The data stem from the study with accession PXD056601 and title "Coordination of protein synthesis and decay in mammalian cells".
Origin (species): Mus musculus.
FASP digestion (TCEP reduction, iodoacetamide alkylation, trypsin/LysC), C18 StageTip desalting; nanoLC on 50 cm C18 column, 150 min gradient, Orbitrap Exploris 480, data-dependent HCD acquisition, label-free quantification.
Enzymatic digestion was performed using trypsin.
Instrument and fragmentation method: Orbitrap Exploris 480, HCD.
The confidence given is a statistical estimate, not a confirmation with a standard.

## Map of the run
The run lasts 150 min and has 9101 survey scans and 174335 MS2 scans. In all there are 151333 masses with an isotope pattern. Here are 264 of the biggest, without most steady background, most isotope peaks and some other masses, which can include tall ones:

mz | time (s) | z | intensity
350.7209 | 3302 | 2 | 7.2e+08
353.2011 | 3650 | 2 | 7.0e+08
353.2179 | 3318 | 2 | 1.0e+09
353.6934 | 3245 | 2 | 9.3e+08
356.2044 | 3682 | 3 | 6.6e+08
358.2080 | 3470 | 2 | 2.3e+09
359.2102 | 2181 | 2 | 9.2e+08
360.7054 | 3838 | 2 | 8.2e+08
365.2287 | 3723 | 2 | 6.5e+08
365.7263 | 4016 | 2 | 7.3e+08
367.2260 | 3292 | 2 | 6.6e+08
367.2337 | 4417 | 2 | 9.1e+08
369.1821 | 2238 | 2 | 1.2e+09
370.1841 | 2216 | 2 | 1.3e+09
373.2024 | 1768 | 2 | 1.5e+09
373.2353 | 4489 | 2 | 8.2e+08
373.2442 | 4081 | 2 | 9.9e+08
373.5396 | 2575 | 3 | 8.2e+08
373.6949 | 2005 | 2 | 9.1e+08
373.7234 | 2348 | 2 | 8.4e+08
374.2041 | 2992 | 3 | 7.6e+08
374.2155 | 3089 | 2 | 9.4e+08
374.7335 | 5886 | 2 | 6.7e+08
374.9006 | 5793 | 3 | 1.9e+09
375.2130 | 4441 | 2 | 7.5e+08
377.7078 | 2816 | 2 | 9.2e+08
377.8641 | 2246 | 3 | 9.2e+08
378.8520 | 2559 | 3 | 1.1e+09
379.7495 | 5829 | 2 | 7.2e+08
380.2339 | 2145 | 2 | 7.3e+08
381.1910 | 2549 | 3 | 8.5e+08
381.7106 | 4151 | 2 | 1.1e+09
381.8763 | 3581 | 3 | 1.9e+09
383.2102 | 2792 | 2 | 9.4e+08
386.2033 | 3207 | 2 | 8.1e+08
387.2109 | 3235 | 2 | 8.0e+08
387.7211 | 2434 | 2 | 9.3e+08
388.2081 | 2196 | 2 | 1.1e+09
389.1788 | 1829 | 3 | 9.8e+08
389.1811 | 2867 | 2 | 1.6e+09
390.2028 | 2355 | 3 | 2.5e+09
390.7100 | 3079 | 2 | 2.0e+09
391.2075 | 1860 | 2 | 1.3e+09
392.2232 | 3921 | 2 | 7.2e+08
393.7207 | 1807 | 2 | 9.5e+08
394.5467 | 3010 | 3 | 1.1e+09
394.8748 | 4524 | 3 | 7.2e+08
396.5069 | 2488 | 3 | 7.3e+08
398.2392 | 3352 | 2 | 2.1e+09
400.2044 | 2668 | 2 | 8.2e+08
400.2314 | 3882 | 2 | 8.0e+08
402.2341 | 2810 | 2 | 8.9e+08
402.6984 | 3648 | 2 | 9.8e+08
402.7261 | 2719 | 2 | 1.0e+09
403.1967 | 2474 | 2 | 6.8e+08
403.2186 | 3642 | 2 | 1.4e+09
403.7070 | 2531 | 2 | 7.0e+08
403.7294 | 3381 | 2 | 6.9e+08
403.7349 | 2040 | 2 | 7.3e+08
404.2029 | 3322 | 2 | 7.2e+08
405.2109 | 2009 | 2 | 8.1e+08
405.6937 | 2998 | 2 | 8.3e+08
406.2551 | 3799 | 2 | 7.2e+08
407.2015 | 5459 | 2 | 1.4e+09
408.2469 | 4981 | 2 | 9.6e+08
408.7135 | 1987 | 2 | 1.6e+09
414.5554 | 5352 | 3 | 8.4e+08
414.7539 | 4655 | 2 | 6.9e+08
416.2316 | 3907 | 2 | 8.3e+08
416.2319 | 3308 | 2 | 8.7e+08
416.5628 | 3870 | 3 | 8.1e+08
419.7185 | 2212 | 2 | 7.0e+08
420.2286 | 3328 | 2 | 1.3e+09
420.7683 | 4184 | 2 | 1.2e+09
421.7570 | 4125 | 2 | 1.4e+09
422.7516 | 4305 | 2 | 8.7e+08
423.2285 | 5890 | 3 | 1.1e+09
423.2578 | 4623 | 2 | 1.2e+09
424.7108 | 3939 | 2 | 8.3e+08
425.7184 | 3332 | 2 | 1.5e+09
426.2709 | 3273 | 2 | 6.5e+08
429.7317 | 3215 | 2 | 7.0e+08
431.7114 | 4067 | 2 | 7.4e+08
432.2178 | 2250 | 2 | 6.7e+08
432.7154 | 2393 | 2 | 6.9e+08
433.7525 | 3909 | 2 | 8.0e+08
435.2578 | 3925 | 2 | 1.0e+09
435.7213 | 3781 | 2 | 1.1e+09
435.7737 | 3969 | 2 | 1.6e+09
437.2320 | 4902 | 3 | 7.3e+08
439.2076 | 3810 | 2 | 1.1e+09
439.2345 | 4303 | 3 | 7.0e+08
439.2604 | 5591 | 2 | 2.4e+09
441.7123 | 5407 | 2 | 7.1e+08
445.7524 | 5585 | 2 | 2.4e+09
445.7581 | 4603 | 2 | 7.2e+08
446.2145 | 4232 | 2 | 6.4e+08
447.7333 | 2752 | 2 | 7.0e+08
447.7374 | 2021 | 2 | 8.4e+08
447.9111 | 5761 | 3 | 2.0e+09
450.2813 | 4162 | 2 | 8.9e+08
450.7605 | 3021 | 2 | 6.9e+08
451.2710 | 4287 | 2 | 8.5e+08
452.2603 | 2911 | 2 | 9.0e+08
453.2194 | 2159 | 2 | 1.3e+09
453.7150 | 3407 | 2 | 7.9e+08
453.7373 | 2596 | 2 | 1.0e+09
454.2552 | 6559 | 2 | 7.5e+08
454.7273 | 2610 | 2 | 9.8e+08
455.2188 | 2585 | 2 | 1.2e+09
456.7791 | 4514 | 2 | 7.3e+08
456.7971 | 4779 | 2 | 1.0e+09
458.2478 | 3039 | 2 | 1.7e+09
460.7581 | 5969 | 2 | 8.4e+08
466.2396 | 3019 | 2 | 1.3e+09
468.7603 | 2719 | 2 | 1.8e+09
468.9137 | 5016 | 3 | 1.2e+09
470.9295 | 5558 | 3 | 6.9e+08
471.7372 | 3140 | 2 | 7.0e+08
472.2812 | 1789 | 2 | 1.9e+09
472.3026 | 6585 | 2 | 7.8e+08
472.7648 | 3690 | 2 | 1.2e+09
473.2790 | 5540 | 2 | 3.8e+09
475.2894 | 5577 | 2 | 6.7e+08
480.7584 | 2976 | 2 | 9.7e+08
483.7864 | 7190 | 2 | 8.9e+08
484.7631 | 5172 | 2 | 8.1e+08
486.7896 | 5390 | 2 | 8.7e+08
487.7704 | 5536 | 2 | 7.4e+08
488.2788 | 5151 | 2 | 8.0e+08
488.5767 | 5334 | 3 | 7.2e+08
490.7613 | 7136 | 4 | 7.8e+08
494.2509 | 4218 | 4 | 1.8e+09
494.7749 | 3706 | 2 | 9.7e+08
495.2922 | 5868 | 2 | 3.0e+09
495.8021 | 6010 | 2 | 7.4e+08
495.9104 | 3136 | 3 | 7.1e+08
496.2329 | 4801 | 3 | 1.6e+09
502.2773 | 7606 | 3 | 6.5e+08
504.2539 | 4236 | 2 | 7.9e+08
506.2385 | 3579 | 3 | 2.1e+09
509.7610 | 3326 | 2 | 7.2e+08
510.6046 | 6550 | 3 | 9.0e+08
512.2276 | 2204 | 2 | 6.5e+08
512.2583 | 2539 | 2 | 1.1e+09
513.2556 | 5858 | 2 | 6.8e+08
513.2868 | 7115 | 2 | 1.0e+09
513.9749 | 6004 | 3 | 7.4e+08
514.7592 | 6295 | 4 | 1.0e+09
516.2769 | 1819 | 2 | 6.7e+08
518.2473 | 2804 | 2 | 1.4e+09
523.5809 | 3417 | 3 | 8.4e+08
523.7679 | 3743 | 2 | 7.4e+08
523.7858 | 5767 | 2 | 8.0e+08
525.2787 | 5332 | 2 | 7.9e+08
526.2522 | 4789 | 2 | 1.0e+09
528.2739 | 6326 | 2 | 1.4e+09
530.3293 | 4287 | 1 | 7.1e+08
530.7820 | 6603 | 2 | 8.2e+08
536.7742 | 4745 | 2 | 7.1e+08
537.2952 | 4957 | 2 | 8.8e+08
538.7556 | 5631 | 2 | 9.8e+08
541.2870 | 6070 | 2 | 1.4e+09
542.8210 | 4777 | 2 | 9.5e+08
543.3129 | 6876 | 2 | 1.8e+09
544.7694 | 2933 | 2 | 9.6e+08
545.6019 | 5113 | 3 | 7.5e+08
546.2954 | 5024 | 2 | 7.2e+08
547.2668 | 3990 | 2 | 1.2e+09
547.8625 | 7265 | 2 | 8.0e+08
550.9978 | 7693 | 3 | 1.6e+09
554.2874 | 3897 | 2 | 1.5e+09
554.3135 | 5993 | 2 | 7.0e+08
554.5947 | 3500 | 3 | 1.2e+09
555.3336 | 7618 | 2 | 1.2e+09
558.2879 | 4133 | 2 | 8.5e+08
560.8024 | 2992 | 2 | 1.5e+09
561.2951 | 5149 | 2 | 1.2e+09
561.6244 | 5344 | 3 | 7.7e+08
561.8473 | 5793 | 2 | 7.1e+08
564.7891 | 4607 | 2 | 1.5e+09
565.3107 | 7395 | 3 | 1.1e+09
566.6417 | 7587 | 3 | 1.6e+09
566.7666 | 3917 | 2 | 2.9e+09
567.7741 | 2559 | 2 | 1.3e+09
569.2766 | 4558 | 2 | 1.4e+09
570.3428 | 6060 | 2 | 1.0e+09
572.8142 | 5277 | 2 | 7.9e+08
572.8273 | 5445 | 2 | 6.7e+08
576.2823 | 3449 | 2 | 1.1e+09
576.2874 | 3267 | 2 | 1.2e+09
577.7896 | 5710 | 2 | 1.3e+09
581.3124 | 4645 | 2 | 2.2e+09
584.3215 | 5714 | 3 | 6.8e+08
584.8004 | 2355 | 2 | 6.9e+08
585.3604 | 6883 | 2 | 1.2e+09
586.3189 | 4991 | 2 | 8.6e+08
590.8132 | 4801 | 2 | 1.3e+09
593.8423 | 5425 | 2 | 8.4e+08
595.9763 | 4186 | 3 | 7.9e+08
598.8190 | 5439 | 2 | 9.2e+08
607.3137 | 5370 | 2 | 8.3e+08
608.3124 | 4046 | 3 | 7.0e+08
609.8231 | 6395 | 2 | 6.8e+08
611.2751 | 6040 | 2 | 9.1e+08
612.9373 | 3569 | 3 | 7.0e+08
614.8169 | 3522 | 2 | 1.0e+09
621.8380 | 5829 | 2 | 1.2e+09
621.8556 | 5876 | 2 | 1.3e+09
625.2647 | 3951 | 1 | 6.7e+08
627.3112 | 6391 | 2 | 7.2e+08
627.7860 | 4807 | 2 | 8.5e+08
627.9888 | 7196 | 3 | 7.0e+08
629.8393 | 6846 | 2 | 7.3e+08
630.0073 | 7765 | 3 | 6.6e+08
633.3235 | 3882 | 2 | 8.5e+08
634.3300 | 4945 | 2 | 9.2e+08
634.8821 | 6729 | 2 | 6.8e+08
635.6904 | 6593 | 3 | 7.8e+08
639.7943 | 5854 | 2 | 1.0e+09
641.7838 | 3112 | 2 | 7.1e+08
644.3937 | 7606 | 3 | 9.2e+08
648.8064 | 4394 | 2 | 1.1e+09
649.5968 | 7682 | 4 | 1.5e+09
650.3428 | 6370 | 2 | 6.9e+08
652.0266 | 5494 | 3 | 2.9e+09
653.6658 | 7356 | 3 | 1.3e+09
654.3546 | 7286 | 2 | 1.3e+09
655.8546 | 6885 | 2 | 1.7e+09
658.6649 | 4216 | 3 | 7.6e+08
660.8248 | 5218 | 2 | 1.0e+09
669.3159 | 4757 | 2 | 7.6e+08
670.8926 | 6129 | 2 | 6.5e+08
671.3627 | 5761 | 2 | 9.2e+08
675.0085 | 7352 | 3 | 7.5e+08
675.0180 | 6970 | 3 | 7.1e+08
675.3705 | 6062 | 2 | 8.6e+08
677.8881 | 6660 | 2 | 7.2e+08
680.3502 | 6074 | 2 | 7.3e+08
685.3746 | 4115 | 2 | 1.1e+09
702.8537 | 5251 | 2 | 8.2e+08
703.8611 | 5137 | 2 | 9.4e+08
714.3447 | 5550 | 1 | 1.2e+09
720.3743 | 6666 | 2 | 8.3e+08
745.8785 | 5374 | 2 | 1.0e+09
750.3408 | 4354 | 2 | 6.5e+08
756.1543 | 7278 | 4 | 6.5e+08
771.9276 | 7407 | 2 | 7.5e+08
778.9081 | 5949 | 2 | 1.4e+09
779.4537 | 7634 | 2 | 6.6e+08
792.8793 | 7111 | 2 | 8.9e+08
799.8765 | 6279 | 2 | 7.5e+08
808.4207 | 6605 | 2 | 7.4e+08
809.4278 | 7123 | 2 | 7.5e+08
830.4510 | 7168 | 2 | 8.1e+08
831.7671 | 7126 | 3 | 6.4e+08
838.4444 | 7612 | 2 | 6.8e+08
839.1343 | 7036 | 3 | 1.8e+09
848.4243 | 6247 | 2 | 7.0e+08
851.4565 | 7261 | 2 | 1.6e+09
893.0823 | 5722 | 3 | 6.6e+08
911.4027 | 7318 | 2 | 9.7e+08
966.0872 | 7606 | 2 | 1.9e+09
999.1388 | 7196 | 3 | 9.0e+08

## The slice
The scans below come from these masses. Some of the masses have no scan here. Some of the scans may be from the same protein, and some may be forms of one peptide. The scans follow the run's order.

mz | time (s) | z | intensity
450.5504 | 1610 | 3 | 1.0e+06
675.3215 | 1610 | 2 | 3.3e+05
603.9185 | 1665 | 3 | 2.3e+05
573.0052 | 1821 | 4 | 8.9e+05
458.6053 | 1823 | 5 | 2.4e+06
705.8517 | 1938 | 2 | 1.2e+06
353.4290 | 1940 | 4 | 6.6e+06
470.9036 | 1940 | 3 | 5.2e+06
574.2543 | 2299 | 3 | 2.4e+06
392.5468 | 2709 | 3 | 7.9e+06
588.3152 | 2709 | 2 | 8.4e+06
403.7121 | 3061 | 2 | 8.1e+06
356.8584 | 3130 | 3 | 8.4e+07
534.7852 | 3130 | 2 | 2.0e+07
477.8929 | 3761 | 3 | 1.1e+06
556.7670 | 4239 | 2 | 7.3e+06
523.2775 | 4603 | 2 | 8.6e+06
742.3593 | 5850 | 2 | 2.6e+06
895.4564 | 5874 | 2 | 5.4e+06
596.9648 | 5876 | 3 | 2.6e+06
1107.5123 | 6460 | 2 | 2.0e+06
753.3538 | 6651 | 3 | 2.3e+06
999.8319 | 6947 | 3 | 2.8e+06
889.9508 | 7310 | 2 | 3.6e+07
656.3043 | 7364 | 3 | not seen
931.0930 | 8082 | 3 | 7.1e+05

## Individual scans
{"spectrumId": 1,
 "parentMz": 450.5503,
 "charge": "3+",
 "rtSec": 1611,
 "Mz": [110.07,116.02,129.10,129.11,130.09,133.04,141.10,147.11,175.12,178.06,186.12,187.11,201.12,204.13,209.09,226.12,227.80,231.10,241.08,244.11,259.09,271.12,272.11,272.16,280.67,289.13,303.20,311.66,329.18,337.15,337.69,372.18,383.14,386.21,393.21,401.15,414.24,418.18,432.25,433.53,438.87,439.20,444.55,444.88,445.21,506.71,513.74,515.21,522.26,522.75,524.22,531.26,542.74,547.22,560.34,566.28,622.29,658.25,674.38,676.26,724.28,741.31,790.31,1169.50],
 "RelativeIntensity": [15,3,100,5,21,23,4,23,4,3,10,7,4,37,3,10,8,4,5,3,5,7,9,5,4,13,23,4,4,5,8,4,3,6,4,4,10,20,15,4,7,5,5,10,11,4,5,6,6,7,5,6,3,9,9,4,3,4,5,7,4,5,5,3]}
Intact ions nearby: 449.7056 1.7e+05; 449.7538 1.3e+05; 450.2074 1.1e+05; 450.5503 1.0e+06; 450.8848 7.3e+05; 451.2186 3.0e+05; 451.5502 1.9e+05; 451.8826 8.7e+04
Assignment: C(+57.02)KEEENKEVGK
Assignment confidence: 0.99
Protein: High mobility group nucleosome-binding domain-containing protein 5 (Hmgn5, Q9JL35)
Fragment annotation: y1-H2O = 129.10 | y2 = 204.13 | a1 = 133.04 | y1 = 147.11 | y3 = 303.20 | y1-NH3 = 130.09 | b3 = 418.18 | y4 = 432.25 | b2 = 289.13 | prec-NH3^3 M+1 = 445.21 | y4-H2O = 414.24 | prec-NH3^3 = 444.88 | y2-H2O = 186.12 | b2-NH3 = 272.11 | b4 = 547.22 | y5 = 560.34 | y6^2 = 337.69 | b5 = 676.26 | b2-H2O = 271.12 | y9-NH3^2 = 522.75 | y2-NH3 = 187.11 | y9^2 = 531.26 | y9-H2O^2 = 522.26 | b8-H2O^2 = 515.21 | b6 = 790.31 | b8^2 = 524.22 | internal EE-H2O = 241.08 | internal EE = 259.09 | prec-H2O^3 = 444.55 | y6 = 674.38 | y5-NH3^2 = 272.16 | internal EE-CO = 231.10 | y5^2 = 280.67 | y7-H2O^2 = 393.21 | y6-NH3^2 = 329.18 | b3-NH3 = 401.15 | b5-H2O = 658.25

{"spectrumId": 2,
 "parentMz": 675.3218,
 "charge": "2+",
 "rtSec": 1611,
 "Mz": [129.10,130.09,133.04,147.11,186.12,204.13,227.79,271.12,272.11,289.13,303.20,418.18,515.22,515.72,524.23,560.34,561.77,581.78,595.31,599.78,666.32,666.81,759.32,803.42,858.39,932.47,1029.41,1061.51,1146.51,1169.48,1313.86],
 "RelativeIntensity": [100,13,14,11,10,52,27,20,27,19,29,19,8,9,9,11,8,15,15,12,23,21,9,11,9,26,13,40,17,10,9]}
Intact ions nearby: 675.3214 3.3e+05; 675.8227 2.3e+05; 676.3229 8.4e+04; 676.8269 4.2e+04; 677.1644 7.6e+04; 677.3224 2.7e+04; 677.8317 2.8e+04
Same neutral mass as scan 1, at another charge and at about the same time. The peaks in common include that scan's b2, b3, b8^2, y1, y2, y3 and y5.
Assignment: C(+57.02)KEEENKEVGK
Assignment confidence: 0.99
Protein: High mobility group nucleosome-binding domain-containing protein 5 (Hmgn5, Q9JL35)
Fragment annotation: y1-H2O = 129.10 | y2 = 204.13 | y9 = 1061.51 | y3 = 303.20 | b2-NH3 = 272.11 | y8 = 932.47 | prec-H2O^2 = 666.32 | prec-NH3^2 = 666.81 | b2-H2O = 271.12 | b3 = 418.18 | b2 = 289.13 | b9 = 1146.51 | y10^2 = 595.31 | a1 = 133.04 | y1-NH3 = 130.09 | y7 = 803.42 | y1 = 147.11 | y5 = 560.34 | y2-H2O = 186.12 | b8-NH3^2 = 515.72 | b8^2 = 524.23 | b8-H2O^2 = 515.22

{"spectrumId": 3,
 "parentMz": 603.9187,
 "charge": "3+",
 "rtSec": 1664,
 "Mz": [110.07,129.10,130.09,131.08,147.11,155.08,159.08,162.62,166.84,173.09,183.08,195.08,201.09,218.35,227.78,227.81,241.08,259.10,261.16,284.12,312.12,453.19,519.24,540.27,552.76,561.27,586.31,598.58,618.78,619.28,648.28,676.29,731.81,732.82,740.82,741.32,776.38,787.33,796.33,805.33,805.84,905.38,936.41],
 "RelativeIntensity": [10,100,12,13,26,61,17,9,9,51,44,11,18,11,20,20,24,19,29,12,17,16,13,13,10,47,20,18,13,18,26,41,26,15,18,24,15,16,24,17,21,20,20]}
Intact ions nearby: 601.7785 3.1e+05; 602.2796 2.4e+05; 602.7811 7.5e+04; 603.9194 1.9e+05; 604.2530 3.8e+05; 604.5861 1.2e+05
Assignment: EAEEDDGKC(+57.02)KEEENK
Assignment confidence: 0.99
Protein: High mobility group nucleosome-binding domain-containing protein 5 (Hmgn5, Q9JL35)
Fragment annotation: y1-H2O = 129.10 | a2 = 173.09 | y9^2 = 561.27 | b2-H2O = 183.08 | y11^2 = 676.29 | y2 = 261.16 | y12-H2O^2 = 731.81 | y1 = 147.11 | y5 = 648.28 | y13-H2O^2 = 796.33 | y12^2 M+1 = 741.32 | y13^2 M+1 = 805.84 | y7 = 936.41 | y10^2 M+1 = 619.28 | y12^2 = 740.82 | b2 = 201.09 | b3-H2O = 312.12 | y13^2 = 805.33 | y6 = 776.38 | y10^2 = 618.78 | y4 = 519.24 | y2^2 = 131.08 | y1-NH3 = 130.09 | y9-NH3^2 = 552.76

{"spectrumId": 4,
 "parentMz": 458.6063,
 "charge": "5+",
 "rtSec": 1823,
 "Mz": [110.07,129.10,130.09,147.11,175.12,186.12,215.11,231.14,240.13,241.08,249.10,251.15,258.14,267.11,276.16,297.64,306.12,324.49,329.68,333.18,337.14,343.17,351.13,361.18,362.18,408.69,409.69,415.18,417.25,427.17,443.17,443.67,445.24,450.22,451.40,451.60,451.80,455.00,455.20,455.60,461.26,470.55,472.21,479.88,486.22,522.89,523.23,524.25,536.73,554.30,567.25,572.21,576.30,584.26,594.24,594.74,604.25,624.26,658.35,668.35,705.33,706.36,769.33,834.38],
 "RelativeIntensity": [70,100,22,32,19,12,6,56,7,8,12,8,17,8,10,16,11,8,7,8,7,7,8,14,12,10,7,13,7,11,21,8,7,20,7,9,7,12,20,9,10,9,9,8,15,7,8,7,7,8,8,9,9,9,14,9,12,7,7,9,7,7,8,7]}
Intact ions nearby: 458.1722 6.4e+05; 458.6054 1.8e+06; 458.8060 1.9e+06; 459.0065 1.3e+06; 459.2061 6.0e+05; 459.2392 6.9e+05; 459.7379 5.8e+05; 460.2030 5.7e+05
Assignment: EGHHEEGGKEDLHEEDGKEK
Assignment confidence: 0.99
Protein: High mobility group nucleosome-binding domain-containing protein 5 (Hmgn5, Q9JL35)
Fragment annotation: y1-H2O = 129.10 | imm(H) = 110.07 | y4^2 = 231.14 | y1 = 147.11 | y1-NH3 = 130.09 | b4-H2O = 443.17 | prec-NH3^5 = 455.20 | y2-H2O = 258.14 | y8^2 = 486.22 | b11-H2O^2 = 594.24 | y9^3 = 362.18 | prec-H2O^5 = 455.00 | internal GK = 186.12 | internal HE-H2O = 249.10 | b3-H2O = 306.12 | y2 = 276.16 | y4 = 461.26 | y7-H2O^2 = 408.69 | b11-NH3^2 = 594.74 | b5-H2O = 572.21 | y5 = 576.30 | b9-H2O^2 = 472.21 | internal HE = 267.11 | b6-H2O^2 = 351.13 | y15^3 = 567.25 | y8^3 = 324.49 | internal LH = 251.15 | y7 = 834.38 | y14^3 = 524.25 | b10-H2O^2 = 536.73 | y6 = 705.33

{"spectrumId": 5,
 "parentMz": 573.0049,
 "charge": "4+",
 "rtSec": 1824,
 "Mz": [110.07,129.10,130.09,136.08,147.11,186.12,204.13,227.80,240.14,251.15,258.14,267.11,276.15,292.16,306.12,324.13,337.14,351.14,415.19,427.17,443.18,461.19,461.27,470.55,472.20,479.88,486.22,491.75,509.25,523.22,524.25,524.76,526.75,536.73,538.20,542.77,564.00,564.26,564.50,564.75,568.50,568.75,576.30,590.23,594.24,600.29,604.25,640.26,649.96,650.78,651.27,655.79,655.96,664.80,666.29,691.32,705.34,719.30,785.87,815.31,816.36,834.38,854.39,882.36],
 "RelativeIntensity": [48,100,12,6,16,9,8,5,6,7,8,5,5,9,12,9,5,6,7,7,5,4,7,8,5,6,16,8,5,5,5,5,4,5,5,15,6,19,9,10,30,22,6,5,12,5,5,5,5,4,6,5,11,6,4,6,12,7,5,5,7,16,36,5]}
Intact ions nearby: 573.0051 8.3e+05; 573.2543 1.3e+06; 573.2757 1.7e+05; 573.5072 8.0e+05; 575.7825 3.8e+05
The same neutral mass as scan 4, in a different charge state and at about the same time. The peaks in common include that scan's y1, y2, y4, y5, y6, y7, y8^2 and y14^3.
Assignment: EGHHEEGGKEDLHEEDGKEK
Assignment confidence: 0.99
Protein: High mobility group nucleosome-binding domain-containing protein 5 (Hmgn5, Q9JL35)
Fragment annotation: y1-H2O = 129.10 | imm(H) = 110.07 | prec-H2O^4 = 568.50 | prec-NH3^4 = 568.75 | y7 = 834.38 | y8^2 = 486.22 | y1 = 147.11 | y9^2 = 542.77 | y1-NH3 = 130.09 | b3-H2O = 306.12 | y6 = 705.34 | b11-H2O^2 = 594.24 | y17^3 = 655.96 | b3 = 324.13 | internal GK = 186.12 | y2-H2O = 258.14 | y4 = 461.27 | internal LH = 251.15 | b13-H2O^2 = 719.30 | y7-H2O = 816.36 | b12-NH3^2 = 651.27 | y11^2 = 664.80 | y5 = 576.30 | b6-H2O^2 = 351.14 | internal HE = 267.11 | y14^2 = 785.87 | y2 = 276.15 | y14^3 = 524.25 | b5 = 590.23 | b4-H2O = 443.18 | y10^2 = 600.29 | b9-H2O^2 = 472.20 | b8-H2O = 815.31 | y11-H2O^2 = 655.79 | b10-H2O^2 = 536.73 | b4 = 461.19 | b12-H2O^2 = 650.78

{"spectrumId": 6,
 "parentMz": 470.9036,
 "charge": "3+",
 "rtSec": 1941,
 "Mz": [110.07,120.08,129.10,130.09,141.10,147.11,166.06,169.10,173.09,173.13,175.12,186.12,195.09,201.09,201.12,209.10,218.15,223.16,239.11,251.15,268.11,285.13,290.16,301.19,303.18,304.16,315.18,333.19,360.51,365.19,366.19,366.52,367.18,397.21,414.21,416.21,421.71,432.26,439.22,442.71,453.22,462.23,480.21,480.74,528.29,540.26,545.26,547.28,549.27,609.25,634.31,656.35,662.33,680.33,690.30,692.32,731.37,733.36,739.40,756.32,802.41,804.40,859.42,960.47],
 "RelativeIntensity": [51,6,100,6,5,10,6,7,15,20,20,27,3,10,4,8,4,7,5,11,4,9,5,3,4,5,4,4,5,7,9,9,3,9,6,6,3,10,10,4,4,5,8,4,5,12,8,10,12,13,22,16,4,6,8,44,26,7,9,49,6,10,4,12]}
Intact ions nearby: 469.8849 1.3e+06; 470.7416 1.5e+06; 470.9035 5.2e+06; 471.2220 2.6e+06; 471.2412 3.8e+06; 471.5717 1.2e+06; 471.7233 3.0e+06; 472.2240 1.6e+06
Assignment: AEIHTQPSDKER
Assignment confidence: 0.99
Protein: Uncharacterized protein (Q8BR82)
Fragment annotation: imm(H) = 110.07 | y6 = 731.37 | y5 = 634.31 | y1 = 175.12 | a2 = 173.09 | y9^2 = 549.27 | y8 = 960.47 | y9-H2O^2 = 540.26 | y3 = 432.26 | b2 = 201.09 | y4 = 547.28 | y6^2 = 366.19 | y9^3 = 366.52 | b6 = 680.33 | y2 = 304.16 | y7 = 859.42 | y8^2 = 480.74 | b6-H2O = 662.33 | y7-NH3^2 = 421.71
Probably co-isolated: GKFEDM(+15.99)AK, charge 2, m/z 471.22; its peaks: y1 = 147.11 | b2 = 186.12 | y2 = 218.15 | b3 = 333.19 | y3 = 365.19 | y5 = 609.25 | y6 = 756.32

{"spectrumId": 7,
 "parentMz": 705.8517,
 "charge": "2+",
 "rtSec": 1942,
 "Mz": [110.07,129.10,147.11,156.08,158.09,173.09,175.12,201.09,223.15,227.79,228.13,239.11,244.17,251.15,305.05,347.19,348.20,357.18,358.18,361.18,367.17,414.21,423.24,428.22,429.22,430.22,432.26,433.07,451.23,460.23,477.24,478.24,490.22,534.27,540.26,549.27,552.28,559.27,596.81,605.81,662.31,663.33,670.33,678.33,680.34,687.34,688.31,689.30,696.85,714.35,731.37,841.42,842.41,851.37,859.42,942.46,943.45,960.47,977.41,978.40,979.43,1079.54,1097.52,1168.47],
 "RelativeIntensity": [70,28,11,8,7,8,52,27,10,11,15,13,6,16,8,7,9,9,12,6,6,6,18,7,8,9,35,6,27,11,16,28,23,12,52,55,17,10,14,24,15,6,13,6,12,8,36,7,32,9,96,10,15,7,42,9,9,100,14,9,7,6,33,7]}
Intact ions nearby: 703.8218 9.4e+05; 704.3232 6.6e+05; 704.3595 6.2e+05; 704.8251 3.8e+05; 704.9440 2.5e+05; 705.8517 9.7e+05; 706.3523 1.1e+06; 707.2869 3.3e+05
The same neutral mass as scan 6, at another charge and at about the same time. The peaks in common include scan 6's b2, b6, y1, y3, y6, y7, y8 and y9^2.
Assignment: AEIHTQPSDKER
Assignment confidence: 0.99
Protein: Uncharacterized protein (Q8BR82)
Fragment annotation: y8 = 960.47 | y6 = 731.37 | imm(H) = 110.07 | y9^2 = 549.27 | y1 = 175.12 | y9-H2O^2 = 540.26 | y7 = 859.42 | y3 = 432.26 | y9 = 1097.52 | prec-H2O^2 = 696.85 | b2 = 201.09 | b4 = 451.23 | y10^2 = 605.81 | b9^2 = 490.22 | b5 = 552.28 | internal IH = 251.15 | y7-NH3 = 842.41 | y10-H2O^2 = 596.81 | y11^2 = 670.33 | internal HT = 239.11 | b5-H2O = 534.27 | b6 = 680.34 | y7-H2O = 841.42 | internal IH-CO = 223.15 | y6-NH3 = 714.35 | y8-NH3 = 943.45 | y8-H2O = 942.46 | y6-H2O^2 = 357.18 | y7^2 = 430.22 | a2 = 173.09 | b9 = 979.43 | y1-NH3 = 158.09 | internal HTQ = 367.17 | y9-H2O = 1079.54

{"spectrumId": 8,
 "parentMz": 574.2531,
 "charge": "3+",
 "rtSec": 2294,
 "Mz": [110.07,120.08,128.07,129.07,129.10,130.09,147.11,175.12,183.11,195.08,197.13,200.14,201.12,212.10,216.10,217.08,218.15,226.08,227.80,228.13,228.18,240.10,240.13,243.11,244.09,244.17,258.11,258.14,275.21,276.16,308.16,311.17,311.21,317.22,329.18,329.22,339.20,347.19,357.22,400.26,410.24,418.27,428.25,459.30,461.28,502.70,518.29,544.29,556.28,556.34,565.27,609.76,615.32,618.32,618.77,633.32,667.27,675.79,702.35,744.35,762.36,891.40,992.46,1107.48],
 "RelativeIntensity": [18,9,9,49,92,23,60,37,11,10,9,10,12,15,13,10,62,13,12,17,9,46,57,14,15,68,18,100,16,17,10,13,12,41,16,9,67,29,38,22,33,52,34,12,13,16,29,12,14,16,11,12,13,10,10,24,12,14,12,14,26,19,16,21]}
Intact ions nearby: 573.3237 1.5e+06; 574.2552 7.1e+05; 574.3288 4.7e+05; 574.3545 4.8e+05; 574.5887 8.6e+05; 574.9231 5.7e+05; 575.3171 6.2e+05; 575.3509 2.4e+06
Assignment: EQINEDTEEDGGEKK
Assignment confidence: 0.99
Protein: High mobility group nucleosome-binding domain-containing protein 5 (Hmgn5, Q9JL35)
Fragment annotation: y1-H2O = 129.10 | y1 = 147.11 | b2-H2O = 240.10 | y5 = 518.29 | y7 = 762.36 | y6 = 633.32 | y1-NH3 = 130.09 | y10 = 1107.48 | y8 = 891.40 | b2 = 258.11 | y2 = 275.21 | y9 = 992.46 | internal GGE = 244.09 | y12^2 = 675.79 | y7-H2O = 744.35 | y4 = 461.28 | internal GGE-H2O = 226.08 | y11-H2O^2 = 609.76 | y12-NH3^2 = 667.27 | y6-H2O^2 = 308.16 | y11^2 = 618.77

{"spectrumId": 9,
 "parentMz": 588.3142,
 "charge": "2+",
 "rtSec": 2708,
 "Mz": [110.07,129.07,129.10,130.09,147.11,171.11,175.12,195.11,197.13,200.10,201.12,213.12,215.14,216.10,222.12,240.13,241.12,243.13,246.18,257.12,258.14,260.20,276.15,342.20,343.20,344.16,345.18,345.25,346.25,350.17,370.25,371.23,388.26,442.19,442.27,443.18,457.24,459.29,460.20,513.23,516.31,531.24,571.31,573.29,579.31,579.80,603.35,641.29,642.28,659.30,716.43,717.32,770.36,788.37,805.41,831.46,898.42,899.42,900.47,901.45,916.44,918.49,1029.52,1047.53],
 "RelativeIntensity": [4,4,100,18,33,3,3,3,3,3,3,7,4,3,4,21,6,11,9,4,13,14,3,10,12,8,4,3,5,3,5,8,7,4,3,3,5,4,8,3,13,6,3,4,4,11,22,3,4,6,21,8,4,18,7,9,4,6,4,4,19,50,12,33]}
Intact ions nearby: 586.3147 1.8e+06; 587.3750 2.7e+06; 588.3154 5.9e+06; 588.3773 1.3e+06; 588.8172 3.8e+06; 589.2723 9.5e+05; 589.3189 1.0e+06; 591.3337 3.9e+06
Assignment: KESDLSGAQIK
Assignment confidence: 0.99
Protein: Lamin-B1 (Lmnb1, P14733)
Fragment annotation: y1-H2O = 129.10 | y9 = 918.49 | y1 = 147.11 | y10 = 1047.53 | y6 = 603.35 | b2-H2O = 240.13 | y7 = 716.43 | b9 = 916.44 | y1-NH3 = 130.09 | b8 = 788.37 | y2 = 260.20 | y5 = 516.31 | b2 = 258.14 | b10 = 1029.52 | prec-NH3^2 = 579.80 | y8 = 831.46 | y3-NH3 = 371.23 | b4 = 460.20 | internal SGAQ = 344.16 | y3 = 388.26 | b2-NH3 = 241.12 | prec-H2O^2 = 579.31 | y9-NH3 = 901.45 | b5 = 573.29 | b9-H2O = 898.42 | y4 = 459.29 | y9-H2O = 900.47 | internal GAQ = 257.12 | internal GA = 129.07 | b3 = 345.18 | b4-H2O = 442.19 | internal SGA = 216.10 | internal AQ = 200.10 | b7-H2O^2 = 350.17 | b4-NH3 = 443.18 | internal LS = 201.12

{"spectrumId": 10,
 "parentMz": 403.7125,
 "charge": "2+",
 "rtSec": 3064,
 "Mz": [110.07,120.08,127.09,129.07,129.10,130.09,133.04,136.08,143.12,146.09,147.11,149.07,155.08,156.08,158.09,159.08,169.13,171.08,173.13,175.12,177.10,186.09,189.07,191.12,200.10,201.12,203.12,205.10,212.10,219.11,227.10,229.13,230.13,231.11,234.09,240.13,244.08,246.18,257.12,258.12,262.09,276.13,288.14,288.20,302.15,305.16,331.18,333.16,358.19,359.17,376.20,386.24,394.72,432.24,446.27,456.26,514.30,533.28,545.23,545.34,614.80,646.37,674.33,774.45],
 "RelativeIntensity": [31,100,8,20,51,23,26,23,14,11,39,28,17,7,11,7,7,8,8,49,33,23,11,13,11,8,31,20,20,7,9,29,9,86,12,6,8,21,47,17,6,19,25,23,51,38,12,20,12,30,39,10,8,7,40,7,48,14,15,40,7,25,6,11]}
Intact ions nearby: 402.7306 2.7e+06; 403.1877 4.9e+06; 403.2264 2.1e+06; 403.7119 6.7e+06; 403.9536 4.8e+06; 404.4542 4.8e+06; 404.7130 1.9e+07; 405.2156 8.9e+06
Assignment: C(+57.02)TVSLAR
Assignment confidence: 0.95
Protein: Spermatogenesis-associated serine-rich protein 2 (Spats2, Q8K1N4)
Fragment annotation: y1 = 175.12 | y5 = 545.34 | y4 = 446.27 | y2-NH3 = 229.13 | a1 = 133.04 | a3 = 333.16 | a2 = 234.09 | y1-NH3 = 158.09 | b2-H2O = 244.08 | b2 = 262.09

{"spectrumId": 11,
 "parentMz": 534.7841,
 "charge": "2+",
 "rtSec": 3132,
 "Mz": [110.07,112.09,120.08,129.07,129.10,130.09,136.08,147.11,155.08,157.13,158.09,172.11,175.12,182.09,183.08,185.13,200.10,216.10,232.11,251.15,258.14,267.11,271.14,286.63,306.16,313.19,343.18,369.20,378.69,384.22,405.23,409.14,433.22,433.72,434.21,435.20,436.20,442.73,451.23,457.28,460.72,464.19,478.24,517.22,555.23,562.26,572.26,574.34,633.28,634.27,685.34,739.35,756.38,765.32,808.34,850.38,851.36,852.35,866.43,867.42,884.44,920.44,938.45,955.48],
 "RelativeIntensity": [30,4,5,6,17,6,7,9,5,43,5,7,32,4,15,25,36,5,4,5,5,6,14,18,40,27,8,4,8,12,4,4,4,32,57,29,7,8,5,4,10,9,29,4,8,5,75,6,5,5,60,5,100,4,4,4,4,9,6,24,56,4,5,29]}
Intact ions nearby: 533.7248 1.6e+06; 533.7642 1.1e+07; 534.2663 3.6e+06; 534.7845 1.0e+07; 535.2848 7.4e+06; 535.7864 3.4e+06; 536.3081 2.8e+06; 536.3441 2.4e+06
Assignment: LAQALHEMR
Assignment confidence: 0.99
Protein: Lamin-B1 (Lmnb1, P14733)
Fragment annotation: y6 = 756.38 | y4 = 572.26 | y5 = 685.34 | y7-NH3^2 = 434.21 | y7 = 884.44 | a2 = 157.13 | y2 = 306.16 | internal AQ = 200.10 | y7-H2O^2 = 433.72 | y1 = 175.12 | imm(H) = 110.07 | y3 = 435.20 | y8 = 955.48 | y8^2 = 478.24 | b3 = 313.19 | b2 = 185.13 | y7-NH3 = 867.42 | y4^2 = 286.63 | internal AQA = 271.14 | b4 = 384.22 | y6^2 = 378.69 | y7^2 = 442.73 | y4-NH3 = 555.23 | y5^2 = 343.18 | internal AQ-CO = 172.11 | y7-H2O = 866.43 | internal HE = 267.11 | internal LH = 251.15 | y1-NH3 = 158.09 | y8-NH3 = 938.45 | internal ALHE = 451.23 | y6-NH3 = 739.35 | imm(R-NH3) = 112.09

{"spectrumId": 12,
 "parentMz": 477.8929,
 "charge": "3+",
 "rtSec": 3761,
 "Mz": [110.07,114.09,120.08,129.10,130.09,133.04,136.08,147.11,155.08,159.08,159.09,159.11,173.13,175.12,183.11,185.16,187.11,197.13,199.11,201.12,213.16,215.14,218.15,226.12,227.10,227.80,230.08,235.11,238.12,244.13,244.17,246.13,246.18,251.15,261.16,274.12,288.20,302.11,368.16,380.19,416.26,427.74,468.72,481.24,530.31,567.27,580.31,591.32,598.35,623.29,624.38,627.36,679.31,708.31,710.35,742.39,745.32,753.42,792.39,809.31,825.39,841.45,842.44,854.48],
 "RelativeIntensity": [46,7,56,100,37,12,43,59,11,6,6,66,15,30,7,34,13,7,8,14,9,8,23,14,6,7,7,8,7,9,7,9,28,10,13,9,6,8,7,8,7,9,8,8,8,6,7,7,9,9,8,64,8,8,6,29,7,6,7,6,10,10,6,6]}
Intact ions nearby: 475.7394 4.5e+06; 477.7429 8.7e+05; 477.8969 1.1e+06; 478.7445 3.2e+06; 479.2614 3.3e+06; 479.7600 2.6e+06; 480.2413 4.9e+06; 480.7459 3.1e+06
Assignment: SVGVC(+57.02)HLC(+57.02)VSDAK
Assignment confidence: 0.99
Protein: A-kinase anchor protein 13 (Akap13, E9Q394)
Fragment annotation: y1-H2O = 129.10 | a2 = 159.11 | y1 = 147.11 | imm(H) = 110.07 | y1-NH3 = 130.09 | y2 = 218.15 | b3-H2O = 226.12 | y2-NH3 = 201.12 | b2 = 187.11 | imm(C(cam)) = 133.04 | b3 = 244.13 | y11^2 = 623.29 | y6 = 679.31 | y7 = 792.39

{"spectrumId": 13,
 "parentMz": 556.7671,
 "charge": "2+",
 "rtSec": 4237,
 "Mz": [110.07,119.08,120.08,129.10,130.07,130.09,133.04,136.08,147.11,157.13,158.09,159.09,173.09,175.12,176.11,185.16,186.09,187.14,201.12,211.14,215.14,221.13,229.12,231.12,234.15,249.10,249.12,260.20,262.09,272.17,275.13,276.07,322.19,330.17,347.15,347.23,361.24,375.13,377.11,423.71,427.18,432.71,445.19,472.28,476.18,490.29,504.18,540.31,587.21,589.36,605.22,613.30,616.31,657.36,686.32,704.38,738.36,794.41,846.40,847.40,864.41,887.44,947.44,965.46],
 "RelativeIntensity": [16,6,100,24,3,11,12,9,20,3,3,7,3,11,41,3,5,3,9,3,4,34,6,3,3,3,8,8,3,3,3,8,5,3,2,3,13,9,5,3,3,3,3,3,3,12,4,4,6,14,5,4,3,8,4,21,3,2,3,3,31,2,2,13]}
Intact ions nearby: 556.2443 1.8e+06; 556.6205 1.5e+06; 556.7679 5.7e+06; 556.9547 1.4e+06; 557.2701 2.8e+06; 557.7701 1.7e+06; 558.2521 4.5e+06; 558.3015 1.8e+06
Assignment: FTC(+57.02)DVETLK
Assignment confidence: 0.99
Protein: Spermatogenesis-associated serine-rich protein 2 (Spats2, Q8K1N4)
Fragment annotation: imm(F) = 120.08 | a2 = 221.13 | y7 = 864.41 | y1-H2O = 129.10 | y6 = 704.38 | y1 = 147.11 | y5 = 589.36 | y8 = 965.46 | y3 = 361.24 | imm(C(cam)) = 133.04 | y4 = 490.29 | y1-NH3 = 130.09 | internal VE-CO = 201.12 | internal C(+57.02)DV = 375.13 | y2 = 260.20 | b2 = 249.12 | internal C(+57.02)D = 276.07 | internal VE = 229.12 | internal TC(+57.02)D = 377.11 | internal C(+57.02)DVE = 504.18 | internal TL = 215.14 | y4-H2O = 472.28 | internal TC(+57.02) = 262.09 | b2-H2O = 231.12 | internal DVET = 445.19 | y7^2 = 432.71 | y7-H2O = 846.40 | internal TL-CO = 187.14 | y7-H2O^2 = 423.71

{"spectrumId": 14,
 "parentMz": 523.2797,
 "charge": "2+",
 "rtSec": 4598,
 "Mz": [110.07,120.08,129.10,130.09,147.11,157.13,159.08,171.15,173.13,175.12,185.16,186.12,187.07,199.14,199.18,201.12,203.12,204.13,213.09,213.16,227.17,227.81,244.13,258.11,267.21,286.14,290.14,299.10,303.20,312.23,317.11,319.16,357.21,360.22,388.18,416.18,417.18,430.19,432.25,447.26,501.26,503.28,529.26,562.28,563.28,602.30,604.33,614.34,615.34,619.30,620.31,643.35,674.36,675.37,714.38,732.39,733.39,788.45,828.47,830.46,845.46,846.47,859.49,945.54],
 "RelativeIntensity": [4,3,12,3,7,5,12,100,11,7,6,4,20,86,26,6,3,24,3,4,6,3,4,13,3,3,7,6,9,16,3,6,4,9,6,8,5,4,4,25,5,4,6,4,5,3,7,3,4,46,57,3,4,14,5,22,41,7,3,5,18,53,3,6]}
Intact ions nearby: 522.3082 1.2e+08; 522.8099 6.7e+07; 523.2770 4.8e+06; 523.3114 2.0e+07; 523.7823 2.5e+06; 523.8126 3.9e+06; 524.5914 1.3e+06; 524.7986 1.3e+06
Assignment: DAALATALGDK
Assignment confidence: 0.90
Protein: Lamin-B1 (Lmnb1, P14733)
Fragment annotation: b2 = 187.07 | y7 = 675.37 | b3 = 258.11 | a2 = 159.08 | y1-H2O = 129.10 | y8 = 788.45 | y6 = 604.33 | y1 = 147.11 | y3 = 319.16 | y5 = 503.28 | y2-H2O = 244.13 | y4 = 432.25 | y9 = 859.49 | y1-NH3 = 130.09

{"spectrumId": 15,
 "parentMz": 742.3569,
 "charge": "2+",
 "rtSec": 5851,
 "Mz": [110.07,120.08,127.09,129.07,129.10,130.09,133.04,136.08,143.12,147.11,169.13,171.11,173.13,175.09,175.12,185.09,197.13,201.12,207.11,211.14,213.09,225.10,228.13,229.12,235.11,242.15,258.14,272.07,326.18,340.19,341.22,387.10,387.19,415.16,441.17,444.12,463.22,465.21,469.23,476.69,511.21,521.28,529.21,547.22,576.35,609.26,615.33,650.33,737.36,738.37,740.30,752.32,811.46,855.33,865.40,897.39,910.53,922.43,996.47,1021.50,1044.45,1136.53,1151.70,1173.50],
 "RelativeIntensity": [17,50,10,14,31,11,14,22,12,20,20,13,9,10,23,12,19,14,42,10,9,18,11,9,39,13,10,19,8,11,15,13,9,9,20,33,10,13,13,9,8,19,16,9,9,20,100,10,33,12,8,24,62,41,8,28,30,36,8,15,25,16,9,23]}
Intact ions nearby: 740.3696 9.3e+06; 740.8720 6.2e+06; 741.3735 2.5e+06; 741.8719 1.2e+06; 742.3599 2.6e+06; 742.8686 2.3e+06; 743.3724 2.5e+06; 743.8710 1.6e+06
Assignment: SFIDVGLGTEC(+57.02)ASK
Assignment confidence: 0.99
Protein: A-kinase anchor protein 13 (Akap13, E9Q394)
Fragment annotation: imm(F) = 120.08 | a2 = 207.11 | b2 = 235.11 | y9 = 922.43 | y1-H2O = 129.10 | y7 = 752.32 | y1 = 147.11 | y11 = 1136.53 | y10 = 1021.50 | imm(C(cam)) = 133.04 | y4 = 465.21 | y1-NH3 = 130.09 | internal GLG = 228.13 | b4 = 463.22 | y8 = 865.40

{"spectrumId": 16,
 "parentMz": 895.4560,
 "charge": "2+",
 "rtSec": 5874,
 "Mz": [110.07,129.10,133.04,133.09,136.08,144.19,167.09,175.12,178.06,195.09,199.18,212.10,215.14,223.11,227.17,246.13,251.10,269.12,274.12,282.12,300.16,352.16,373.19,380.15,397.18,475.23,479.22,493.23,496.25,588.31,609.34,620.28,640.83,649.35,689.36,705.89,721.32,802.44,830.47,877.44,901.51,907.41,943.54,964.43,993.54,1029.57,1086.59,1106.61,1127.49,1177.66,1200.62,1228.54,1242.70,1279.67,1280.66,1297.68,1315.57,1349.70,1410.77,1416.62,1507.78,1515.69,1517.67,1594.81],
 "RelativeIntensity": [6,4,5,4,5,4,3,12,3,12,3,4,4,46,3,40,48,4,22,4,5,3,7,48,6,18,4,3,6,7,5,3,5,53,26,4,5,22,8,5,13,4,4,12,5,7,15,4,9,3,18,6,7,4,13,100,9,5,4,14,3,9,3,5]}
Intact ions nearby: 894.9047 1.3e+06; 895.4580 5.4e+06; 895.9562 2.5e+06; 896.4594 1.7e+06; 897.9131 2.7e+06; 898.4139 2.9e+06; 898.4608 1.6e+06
Assignment: GHSSAGDAIYEVVSLQR via the M+1 peak
Assignment confidence: 0.70
Could also be: something else (confidence 0.30)
Protein: Rab GTPase-activating protein 1-like (Rabgap1l, A6H6A9), if the peptide is right
Fragment annotation: b2 = 195.09 | y1 = 175.12 | y7 = 830.47 | imm(H) = 110.07 | y15 = 1594.81 | y12 = 1349.70 | imm(Y) = 136.08 | y8 = 993.54 | y9 = 1106.61 | b3 = 282.12 | y14 = 1507.78 | y10 = 1177.66 | a2 = 167.09

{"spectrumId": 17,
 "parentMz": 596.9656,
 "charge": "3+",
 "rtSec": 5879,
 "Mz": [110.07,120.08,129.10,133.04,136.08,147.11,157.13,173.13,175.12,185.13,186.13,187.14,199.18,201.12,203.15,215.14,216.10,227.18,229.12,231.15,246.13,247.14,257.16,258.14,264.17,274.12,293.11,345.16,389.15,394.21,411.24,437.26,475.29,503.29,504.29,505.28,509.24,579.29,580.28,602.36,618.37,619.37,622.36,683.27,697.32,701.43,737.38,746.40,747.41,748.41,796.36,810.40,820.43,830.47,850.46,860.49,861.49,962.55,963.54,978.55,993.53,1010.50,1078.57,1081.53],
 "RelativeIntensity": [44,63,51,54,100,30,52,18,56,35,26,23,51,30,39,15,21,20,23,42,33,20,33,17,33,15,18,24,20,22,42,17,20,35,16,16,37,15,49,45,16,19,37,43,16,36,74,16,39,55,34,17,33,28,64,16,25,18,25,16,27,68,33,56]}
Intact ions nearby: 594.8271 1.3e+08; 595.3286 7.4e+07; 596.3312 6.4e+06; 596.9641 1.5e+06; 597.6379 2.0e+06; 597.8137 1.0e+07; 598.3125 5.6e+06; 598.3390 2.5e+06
Assignment: GHSSAGDAIYEVVSLQR
Assignment confidence: 0.90
Protein: Rab GTPase-activating protein 1-like (Rabgap1l, A6H6A9)
Fragment annotation: imm(Y) = 136.08 | y1 = 175.12 | y5 = 602.36 | imm(H) = 110.07 | b8 = 683.27 | y6 = 701.43 | y4 = 503.29 | b9 = 796.36 | y7 = 830.47 | y8 = 993.53 | internal SAG = 216.10
Probably co-isolated: IAC(+57.02)LDFSLQK, charge 2, m/z 597.81; its peaks: y1 = 147.11 | b2 = 185.13 | b3 = 345.16 | y4 = 475.29 | y5 = 622.36 | y6 = 737.38 | y7 = 850.46 | y8 = 1010.50 | y9 = 1081.53

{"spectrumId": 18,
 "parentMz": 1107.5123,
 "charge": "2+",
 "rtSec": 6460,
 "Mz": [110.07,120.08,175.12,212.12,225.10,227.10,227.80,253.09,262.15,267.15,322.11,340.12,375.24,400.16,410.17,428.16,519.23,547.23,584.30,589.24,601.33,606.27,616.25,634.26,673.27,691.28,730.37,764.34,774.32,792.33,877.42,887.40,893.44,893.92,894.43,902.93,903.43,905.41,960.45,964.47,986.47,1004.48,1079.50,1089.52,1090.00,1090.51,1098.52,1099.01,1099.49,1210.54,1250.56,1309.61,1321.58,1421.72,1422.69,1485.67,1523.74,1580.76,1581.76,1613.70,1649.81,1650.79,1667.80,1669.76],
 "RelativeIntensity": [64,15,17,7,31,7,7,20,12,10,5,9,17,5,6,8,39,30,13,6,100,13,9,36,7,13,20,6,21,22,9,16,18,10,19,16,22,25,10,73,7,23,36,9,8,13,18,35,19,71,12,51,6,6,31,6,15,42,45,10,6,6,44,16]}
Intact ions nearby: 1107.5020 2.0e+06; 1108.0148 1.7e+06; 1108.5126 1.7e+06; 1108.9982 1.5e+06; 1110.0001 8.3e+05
Assignment: FFDHSGTLVMDAYEPEISR
Assignment confidence: 0.99
Protein: Signal peptidase complex subunit 2 (Spcs2, Q9CYN2)
Fragment annotation: y5 = 601.33 | y8 = 964.47 | y10 = 1210.54 | imm(H) = 110.07 | y11 = 1309.61 | y14 M+1 = 1581.76 | y15 = 1667.80 | y14 = 1580.76 | a4 = 519.23 | y9 = 1079.50 | b5 = 634.26 | prec-NH3^2 = 1099.01 | internal HS = 225.10 | y12 = 1422.69 | b4 = 547.23 | b8 = 905.41 | b9 = 1004.48 | y16^2 M+1 = 903.43 | b7 = 792.33 | b7-H2O = 774.32 | internal DH = 253.09 | y6 = 730.37 | y16-H2O^2 M+1 = 894.43 | y7 = 893.44 | prec-H2O^2 = 1098.52 | y1 = 175.12 | y3 = 375.24 | b8-H2O = 887.40 | y16^2 = 902.93 | y13 = 1523.74 | imm(F) = 120.08 | a5 = 606.27 | y5-NH3 = 584.30 | b6 = 691.28 | b11 = 1250.56 | y2 = 262.15 | y17^2 = 960.45 | y16-H2O^2 = 893.92 | b14 = 1613.70 | a2 = 267.15 | b5-H2O = 616.25 | internal DHS = 340.12 | a8 = 877.42 | internal EP = 227.10 | b6-H2O = 673.27 | b9-H2O = 986.47 | a7 = 764.34 | b12 = 1321.58 | internal FDH = 400.16 | internal DHS-H2O = 322.11

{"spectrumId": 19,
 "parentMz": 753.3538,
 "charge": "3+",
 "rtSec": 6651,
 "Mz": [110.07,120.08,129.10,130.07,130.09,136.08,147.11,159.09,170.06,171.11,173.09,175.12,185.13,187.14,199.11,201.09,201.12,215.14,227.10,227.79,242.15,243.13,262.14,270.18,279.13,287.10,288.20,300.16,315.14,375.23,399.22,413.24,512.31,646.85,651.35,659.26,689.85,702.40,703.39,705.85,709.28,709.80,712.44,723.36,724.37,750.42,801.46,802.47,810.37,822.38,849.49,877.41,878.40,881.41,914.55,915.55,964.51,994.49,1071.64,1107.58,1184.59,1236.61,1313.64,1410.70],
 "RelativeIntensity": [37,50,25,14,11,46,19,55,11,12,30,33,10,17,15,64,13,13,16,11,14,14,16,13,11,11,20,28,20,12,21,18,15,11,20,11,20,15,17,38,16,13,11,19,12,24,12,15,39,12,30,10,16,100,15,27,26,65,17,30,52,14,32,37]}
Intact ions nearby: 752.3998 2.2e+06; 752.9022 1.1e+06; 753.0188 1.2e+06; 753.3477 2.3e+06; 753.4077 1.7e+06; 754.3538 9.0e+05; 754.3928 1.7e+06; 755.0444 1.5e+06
Assignment: AEVWQLLAGC(+57.02)HDNQEMLDK via the M+1 peak
Assignment confidence: 0.90
Protein: Rab GTPase-activating protein 1-like (Rabgap1l, A6H6A9)
Fragment annotation: b2 = 201.09 | imm(W) = 159.09 | imm(H) = 110.07 | a2 = 173.09 | b3 = 300.16 | y1-H2O = 129.10 | y1 = 147.11 | y2 = 262.14 | internal LAG = 242.15 | y14^2 = 822.38 | y3 = 375.23 | y1-NH3 = 130.09 | y7 = 877.41

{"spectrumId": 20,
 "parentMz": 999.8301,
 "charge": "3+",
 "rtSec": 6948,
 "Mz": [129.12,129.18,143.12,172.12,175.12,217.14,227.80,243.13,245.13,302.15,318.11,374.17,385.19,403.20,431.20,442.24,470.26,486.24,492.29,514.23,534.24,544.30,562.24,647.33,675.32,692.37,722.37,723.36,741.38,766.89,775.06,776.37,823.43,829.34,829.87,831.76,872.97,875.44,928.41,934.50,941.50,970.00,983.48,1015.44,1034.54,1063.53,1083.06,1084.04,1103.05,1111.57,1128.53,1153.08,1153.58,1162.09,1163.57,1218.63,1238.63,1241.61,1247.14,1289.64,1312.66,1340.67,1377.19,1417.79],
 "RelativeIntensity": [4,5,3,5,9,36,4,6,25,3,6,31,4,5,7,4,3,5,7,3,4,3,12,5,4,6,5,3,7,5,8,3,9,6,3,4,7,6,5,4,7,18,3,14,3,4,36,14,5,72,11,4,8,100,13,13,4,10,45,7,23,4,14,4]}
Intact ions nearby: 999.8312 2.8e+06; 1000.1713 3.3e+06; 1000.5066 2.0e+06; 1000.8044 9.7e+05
Assignment: MLEMGITGPEGHVLSRPEELEAEAVFR
Assignment confidence: 0.99
Protein: Dihydropyrimidinase-related protein 3 (Dpysl3, Q62188)
Fragment annotation: y21^2 = 1162.09 | y20^2 = 1111.57 | y23^2 = 1247.14 | a2 = 217.14 | y19^2 = 1083.06 | b3 = 374.17 | b2 = 245.13 | y24^2 = 1312.66 | y17^2 = 970.00 | y25^2 = 1377.19 | y22^2 = 1218.63 | b5 = 562.24 | y1 = 175.12 | y14^2 = 823.43 | b21^2 = 1153.58 | y4 = 492.29 | y15^2 = 872.97 | y11 = 1289.64 | internal LEMG = 431.20 | y16^2 = 941.50 | y6 = 692.37 | internal LE = 243.13 | y24^3 = 875.44 | internal EMG = 318.11 | y20-NH3^2 = 1103.05 | a6 = 647.33 | y13^2 = 766.89 | internal MGIT = 403.20 | y21-H2O^2 = 1153.08 | y23-NH3^2 = 1238.63 | y8 = 934.50 | y9 = 1063.53 | a5 = 534.24 | b6 = 675.32 | internal MGI = 302.15 | b7 = 776.37
Probably co-isolated: LGTPDEQLEMANC(+57.02)QAVILSVEDDTGHR, charge 3, m/z 1000.13; its peaks: y7 = 829.34 | y8 = 928.41 | y9 = 1015.44 | y10 = 1128.53 | y11 = 1241.61

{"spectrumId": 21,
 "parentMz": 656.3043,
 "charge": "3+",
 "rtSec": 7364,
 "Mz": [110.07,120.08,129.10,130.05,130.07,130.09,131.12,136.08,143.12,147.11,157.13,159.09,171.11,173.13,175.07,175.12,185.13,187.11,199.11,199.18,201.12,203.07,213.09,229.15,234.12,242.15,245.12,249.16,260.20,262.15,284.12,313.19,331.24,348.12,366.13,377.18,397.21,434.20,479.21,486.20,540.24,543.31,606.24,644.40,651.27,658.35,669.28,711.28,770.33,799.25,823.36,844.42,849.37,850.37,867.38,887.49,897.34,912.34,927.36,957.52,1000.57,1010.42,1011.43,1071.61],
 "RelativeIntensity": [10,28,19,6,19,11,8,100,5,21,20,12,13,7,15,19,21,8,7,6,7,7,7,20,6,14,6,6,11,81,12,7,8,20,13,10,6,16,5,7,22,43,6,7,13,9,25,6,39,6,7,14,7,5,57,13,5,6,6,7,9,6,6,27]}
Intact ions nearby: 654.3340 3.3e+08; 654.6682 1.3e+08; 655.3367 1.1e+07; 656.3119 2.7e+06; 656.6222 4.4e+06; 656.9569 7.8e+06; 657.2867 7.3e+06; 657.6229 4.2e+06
Assignment: IAVGSDSDLVIWDPDALK and an iron(III) ion in place of three protons (+52.911 Da), position not fixed by the fragments
Assignment confidence: 0.90
Protein: Dihydropyrimidinase-related protein 3 (Dpysl3, Q62188)
Fragment annotation: y5 = 543.31 | y13^2 = 770.33 | b2 = 185.13 | y1 = 147.11 | a2 = 157.13 | y1-H2O = 129.10 | y7 = 844.42 | imm(W) = 159.09 | internal PDA = 284.12 | y1-NH3 = 130.09 | y2 = 260.20 | y6 = 658.35 | y3 = 331.24 | y8 = 957.52 | internal PDAL = 397.21 | b10 M+1 = 1011.43 | b10 = 1010.42

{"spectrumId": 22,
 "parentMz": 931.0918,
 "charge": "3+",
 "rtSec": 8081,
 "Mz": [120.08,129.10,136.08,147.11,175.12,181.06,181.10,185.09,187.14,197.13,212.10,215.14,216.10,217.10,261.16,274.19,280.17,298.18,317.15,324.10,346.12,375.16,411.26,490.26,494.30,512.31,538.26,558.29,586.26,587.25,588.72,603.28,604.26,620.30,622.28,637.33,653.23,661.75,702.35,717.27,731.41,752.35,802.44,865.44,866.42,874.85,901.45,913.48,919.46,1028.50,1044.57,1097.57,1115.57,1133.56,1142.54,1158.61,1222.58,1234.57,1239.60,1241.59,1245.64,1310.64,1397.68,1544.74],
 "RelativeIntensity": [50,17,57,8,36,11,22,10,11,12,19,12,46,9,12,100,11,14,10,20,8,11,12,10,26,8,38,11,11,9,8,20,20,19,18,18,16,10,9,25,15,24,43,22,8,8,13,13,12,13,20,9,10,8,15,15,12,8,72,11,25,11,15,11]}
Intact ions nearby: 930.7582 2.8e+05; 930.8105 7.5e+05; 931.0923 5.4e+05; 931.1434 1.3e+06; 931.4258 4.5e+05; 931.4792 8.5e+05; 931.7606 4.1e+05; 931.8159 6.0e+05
Assignment: YC(+57.02)GQLQM(+15.99)IQEQISNLEAQITDVR + a calcium ion in place of two protons (+37.947 Da) (site open)
Assignment confidence: 0.40
Could also be: something else (confidence 0.60)
Protein: Keratin, type I cytoskeletal 9 (KRT9, P35527, Homo sapiens) (or a close relative), a common contaminant, if the peptide is right
Fragment annotation: y2 = 274.19 | imm(Y) = 136.08 | y7 = 802.44 | y1 = 175.12 | y11 = 1245.64 | b5-H2O = 604.26 | b2 = 324.10 | y9 = 1044.57 | y10 = 1158.61 | y6 = 731.41 | y8-H2O = 913.48 | y4 = 490.26 | internal C(+57.02)GQ = 346.12

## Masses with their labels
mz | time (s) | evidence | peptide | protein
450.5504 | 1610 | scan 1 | C(+57.02)KEEENKEVGK | Hmgn5
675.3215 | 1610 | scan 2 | C(+57.02)KEEENKEVGK | Hmgn5
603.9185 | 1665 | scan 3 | EAEEDDGKC(+57.02)KEEENK | Hmgn5
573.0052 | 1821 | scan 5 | EGHHEEGGKEDLHEEDGKEK | Hmgn5
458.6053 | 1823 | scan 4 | EGHHEEGGKEDLHEEDGKEK | Hmgn5
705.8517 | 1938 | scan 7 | AEIHTQPSDKER | Uncharacterized protein (Q8BR82)
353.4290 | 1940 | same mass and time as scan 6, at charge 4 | AEIHTQPSDKER | Uncharacterized protein (Q8BR82)
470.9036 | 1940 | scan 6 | AEIHTQPSDKER | Uncharacterized protein (Q8BR82)
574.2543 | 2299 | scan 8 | EQINEDTEEDGGEKK | Hmgn5
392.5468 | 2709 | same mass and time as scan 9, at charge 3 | KESDLSGAQIK | Lmnb1
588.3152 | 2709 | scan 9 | KESDLSGAQIK | Lmnb1
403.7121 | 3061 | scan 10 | C(+57.02)TVSLAR | Spats2
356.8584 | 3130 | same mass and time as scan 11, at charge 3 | LAQALHEMR | Lmnb1
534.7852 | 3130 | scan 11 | LAQALHEMR | Lmnb1
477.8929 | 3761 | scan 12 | SVGVC(+57.02)HLC(+57.02)VSDAK | Akap13
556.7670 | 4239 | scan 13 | FTC(+57.02)DVETLK | Spats2
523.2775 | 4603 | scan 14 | DAALATALGDK | Lmnb1
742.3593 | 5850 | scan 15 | SFIDVGLGTEC(+57.02)ASK | Akap13
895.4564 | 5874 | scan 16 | GHSSAGDAIYEVVSLQR via the M+1 peak (uncertain) | Rabgap1l, if the peptide is right
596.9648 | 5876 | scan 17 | GHSSAGDAIYEVVSLQR | Rabgap1l
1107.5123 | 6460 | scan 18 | FFDHSGTLVMDAYEPEISR | Spcs2
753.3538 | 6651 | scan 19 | AEVWQLLAGC(+57.02)HDNQEMLDK via the M+1 peak | Rabgap1l
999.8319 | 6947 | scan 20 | MLEMGITGPEGHVLSRPEELEAEAVFR | Dpysl3
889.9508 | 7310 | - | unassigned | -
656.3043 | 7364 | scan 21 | IAVGSDSDLVIWDPDALK with an iron(III) ion in place of three protons (+52.911 Da); the site is not settled | Dpysl3
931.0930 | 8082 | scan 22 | YC(+57.02)GQLQM(+15.99)IQEQISNLEAQITDVR with a calcium ion in place of two protons (+37.947 Da) (unlocalised) (only a guess) | KRT9 of Homo sapiens (or a close relative), a contaminant, if the peptide is right

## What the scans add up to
- Scans 1, 2, 3, 4, 5 and 8: 4 peptides of High mobility group nucleosome-binding domain-containing protein 5 (Hmgn5, Q9JL35). These scans cover residues 99-113, 218-236 and 336-355 of its 406 residues.
- Scans 9, 11 and 14: 3 peptides of Lamin-B1 (Lmnb1, P14733). These scans cover residues 125-135, 147-157 and 243-251 of its 588 residues.
- Scans 10 and 13: 2 peptides of Spermatogenesis-associated serine-rich protein 2 (Spats2, Q8K1N4). These scans cover residues 248-254 and 354-362 of its 545 residues.
- Scans 12 and 15: 2 peptides of A-kinase anchor protein 13 (Akap13, E9Q394). These scans cover residues 722-734 and 1382-1395 of its 2776 residues.
- Scans 17 and 19: 2 peptides of Rab GTPase-activating protein 1-like (Rabgap1l, A6H6A9). These scans cover residues 446-462 and 545-563 of its 815 residues. Scan 16 may belong here too.
- Scans 20 and 21: 2 peptides of Dihydropyrimidinase-related protein 3 (Dpysl3, Q62188). These scans cover residues 212-238 and 401-418 of its 570 residues.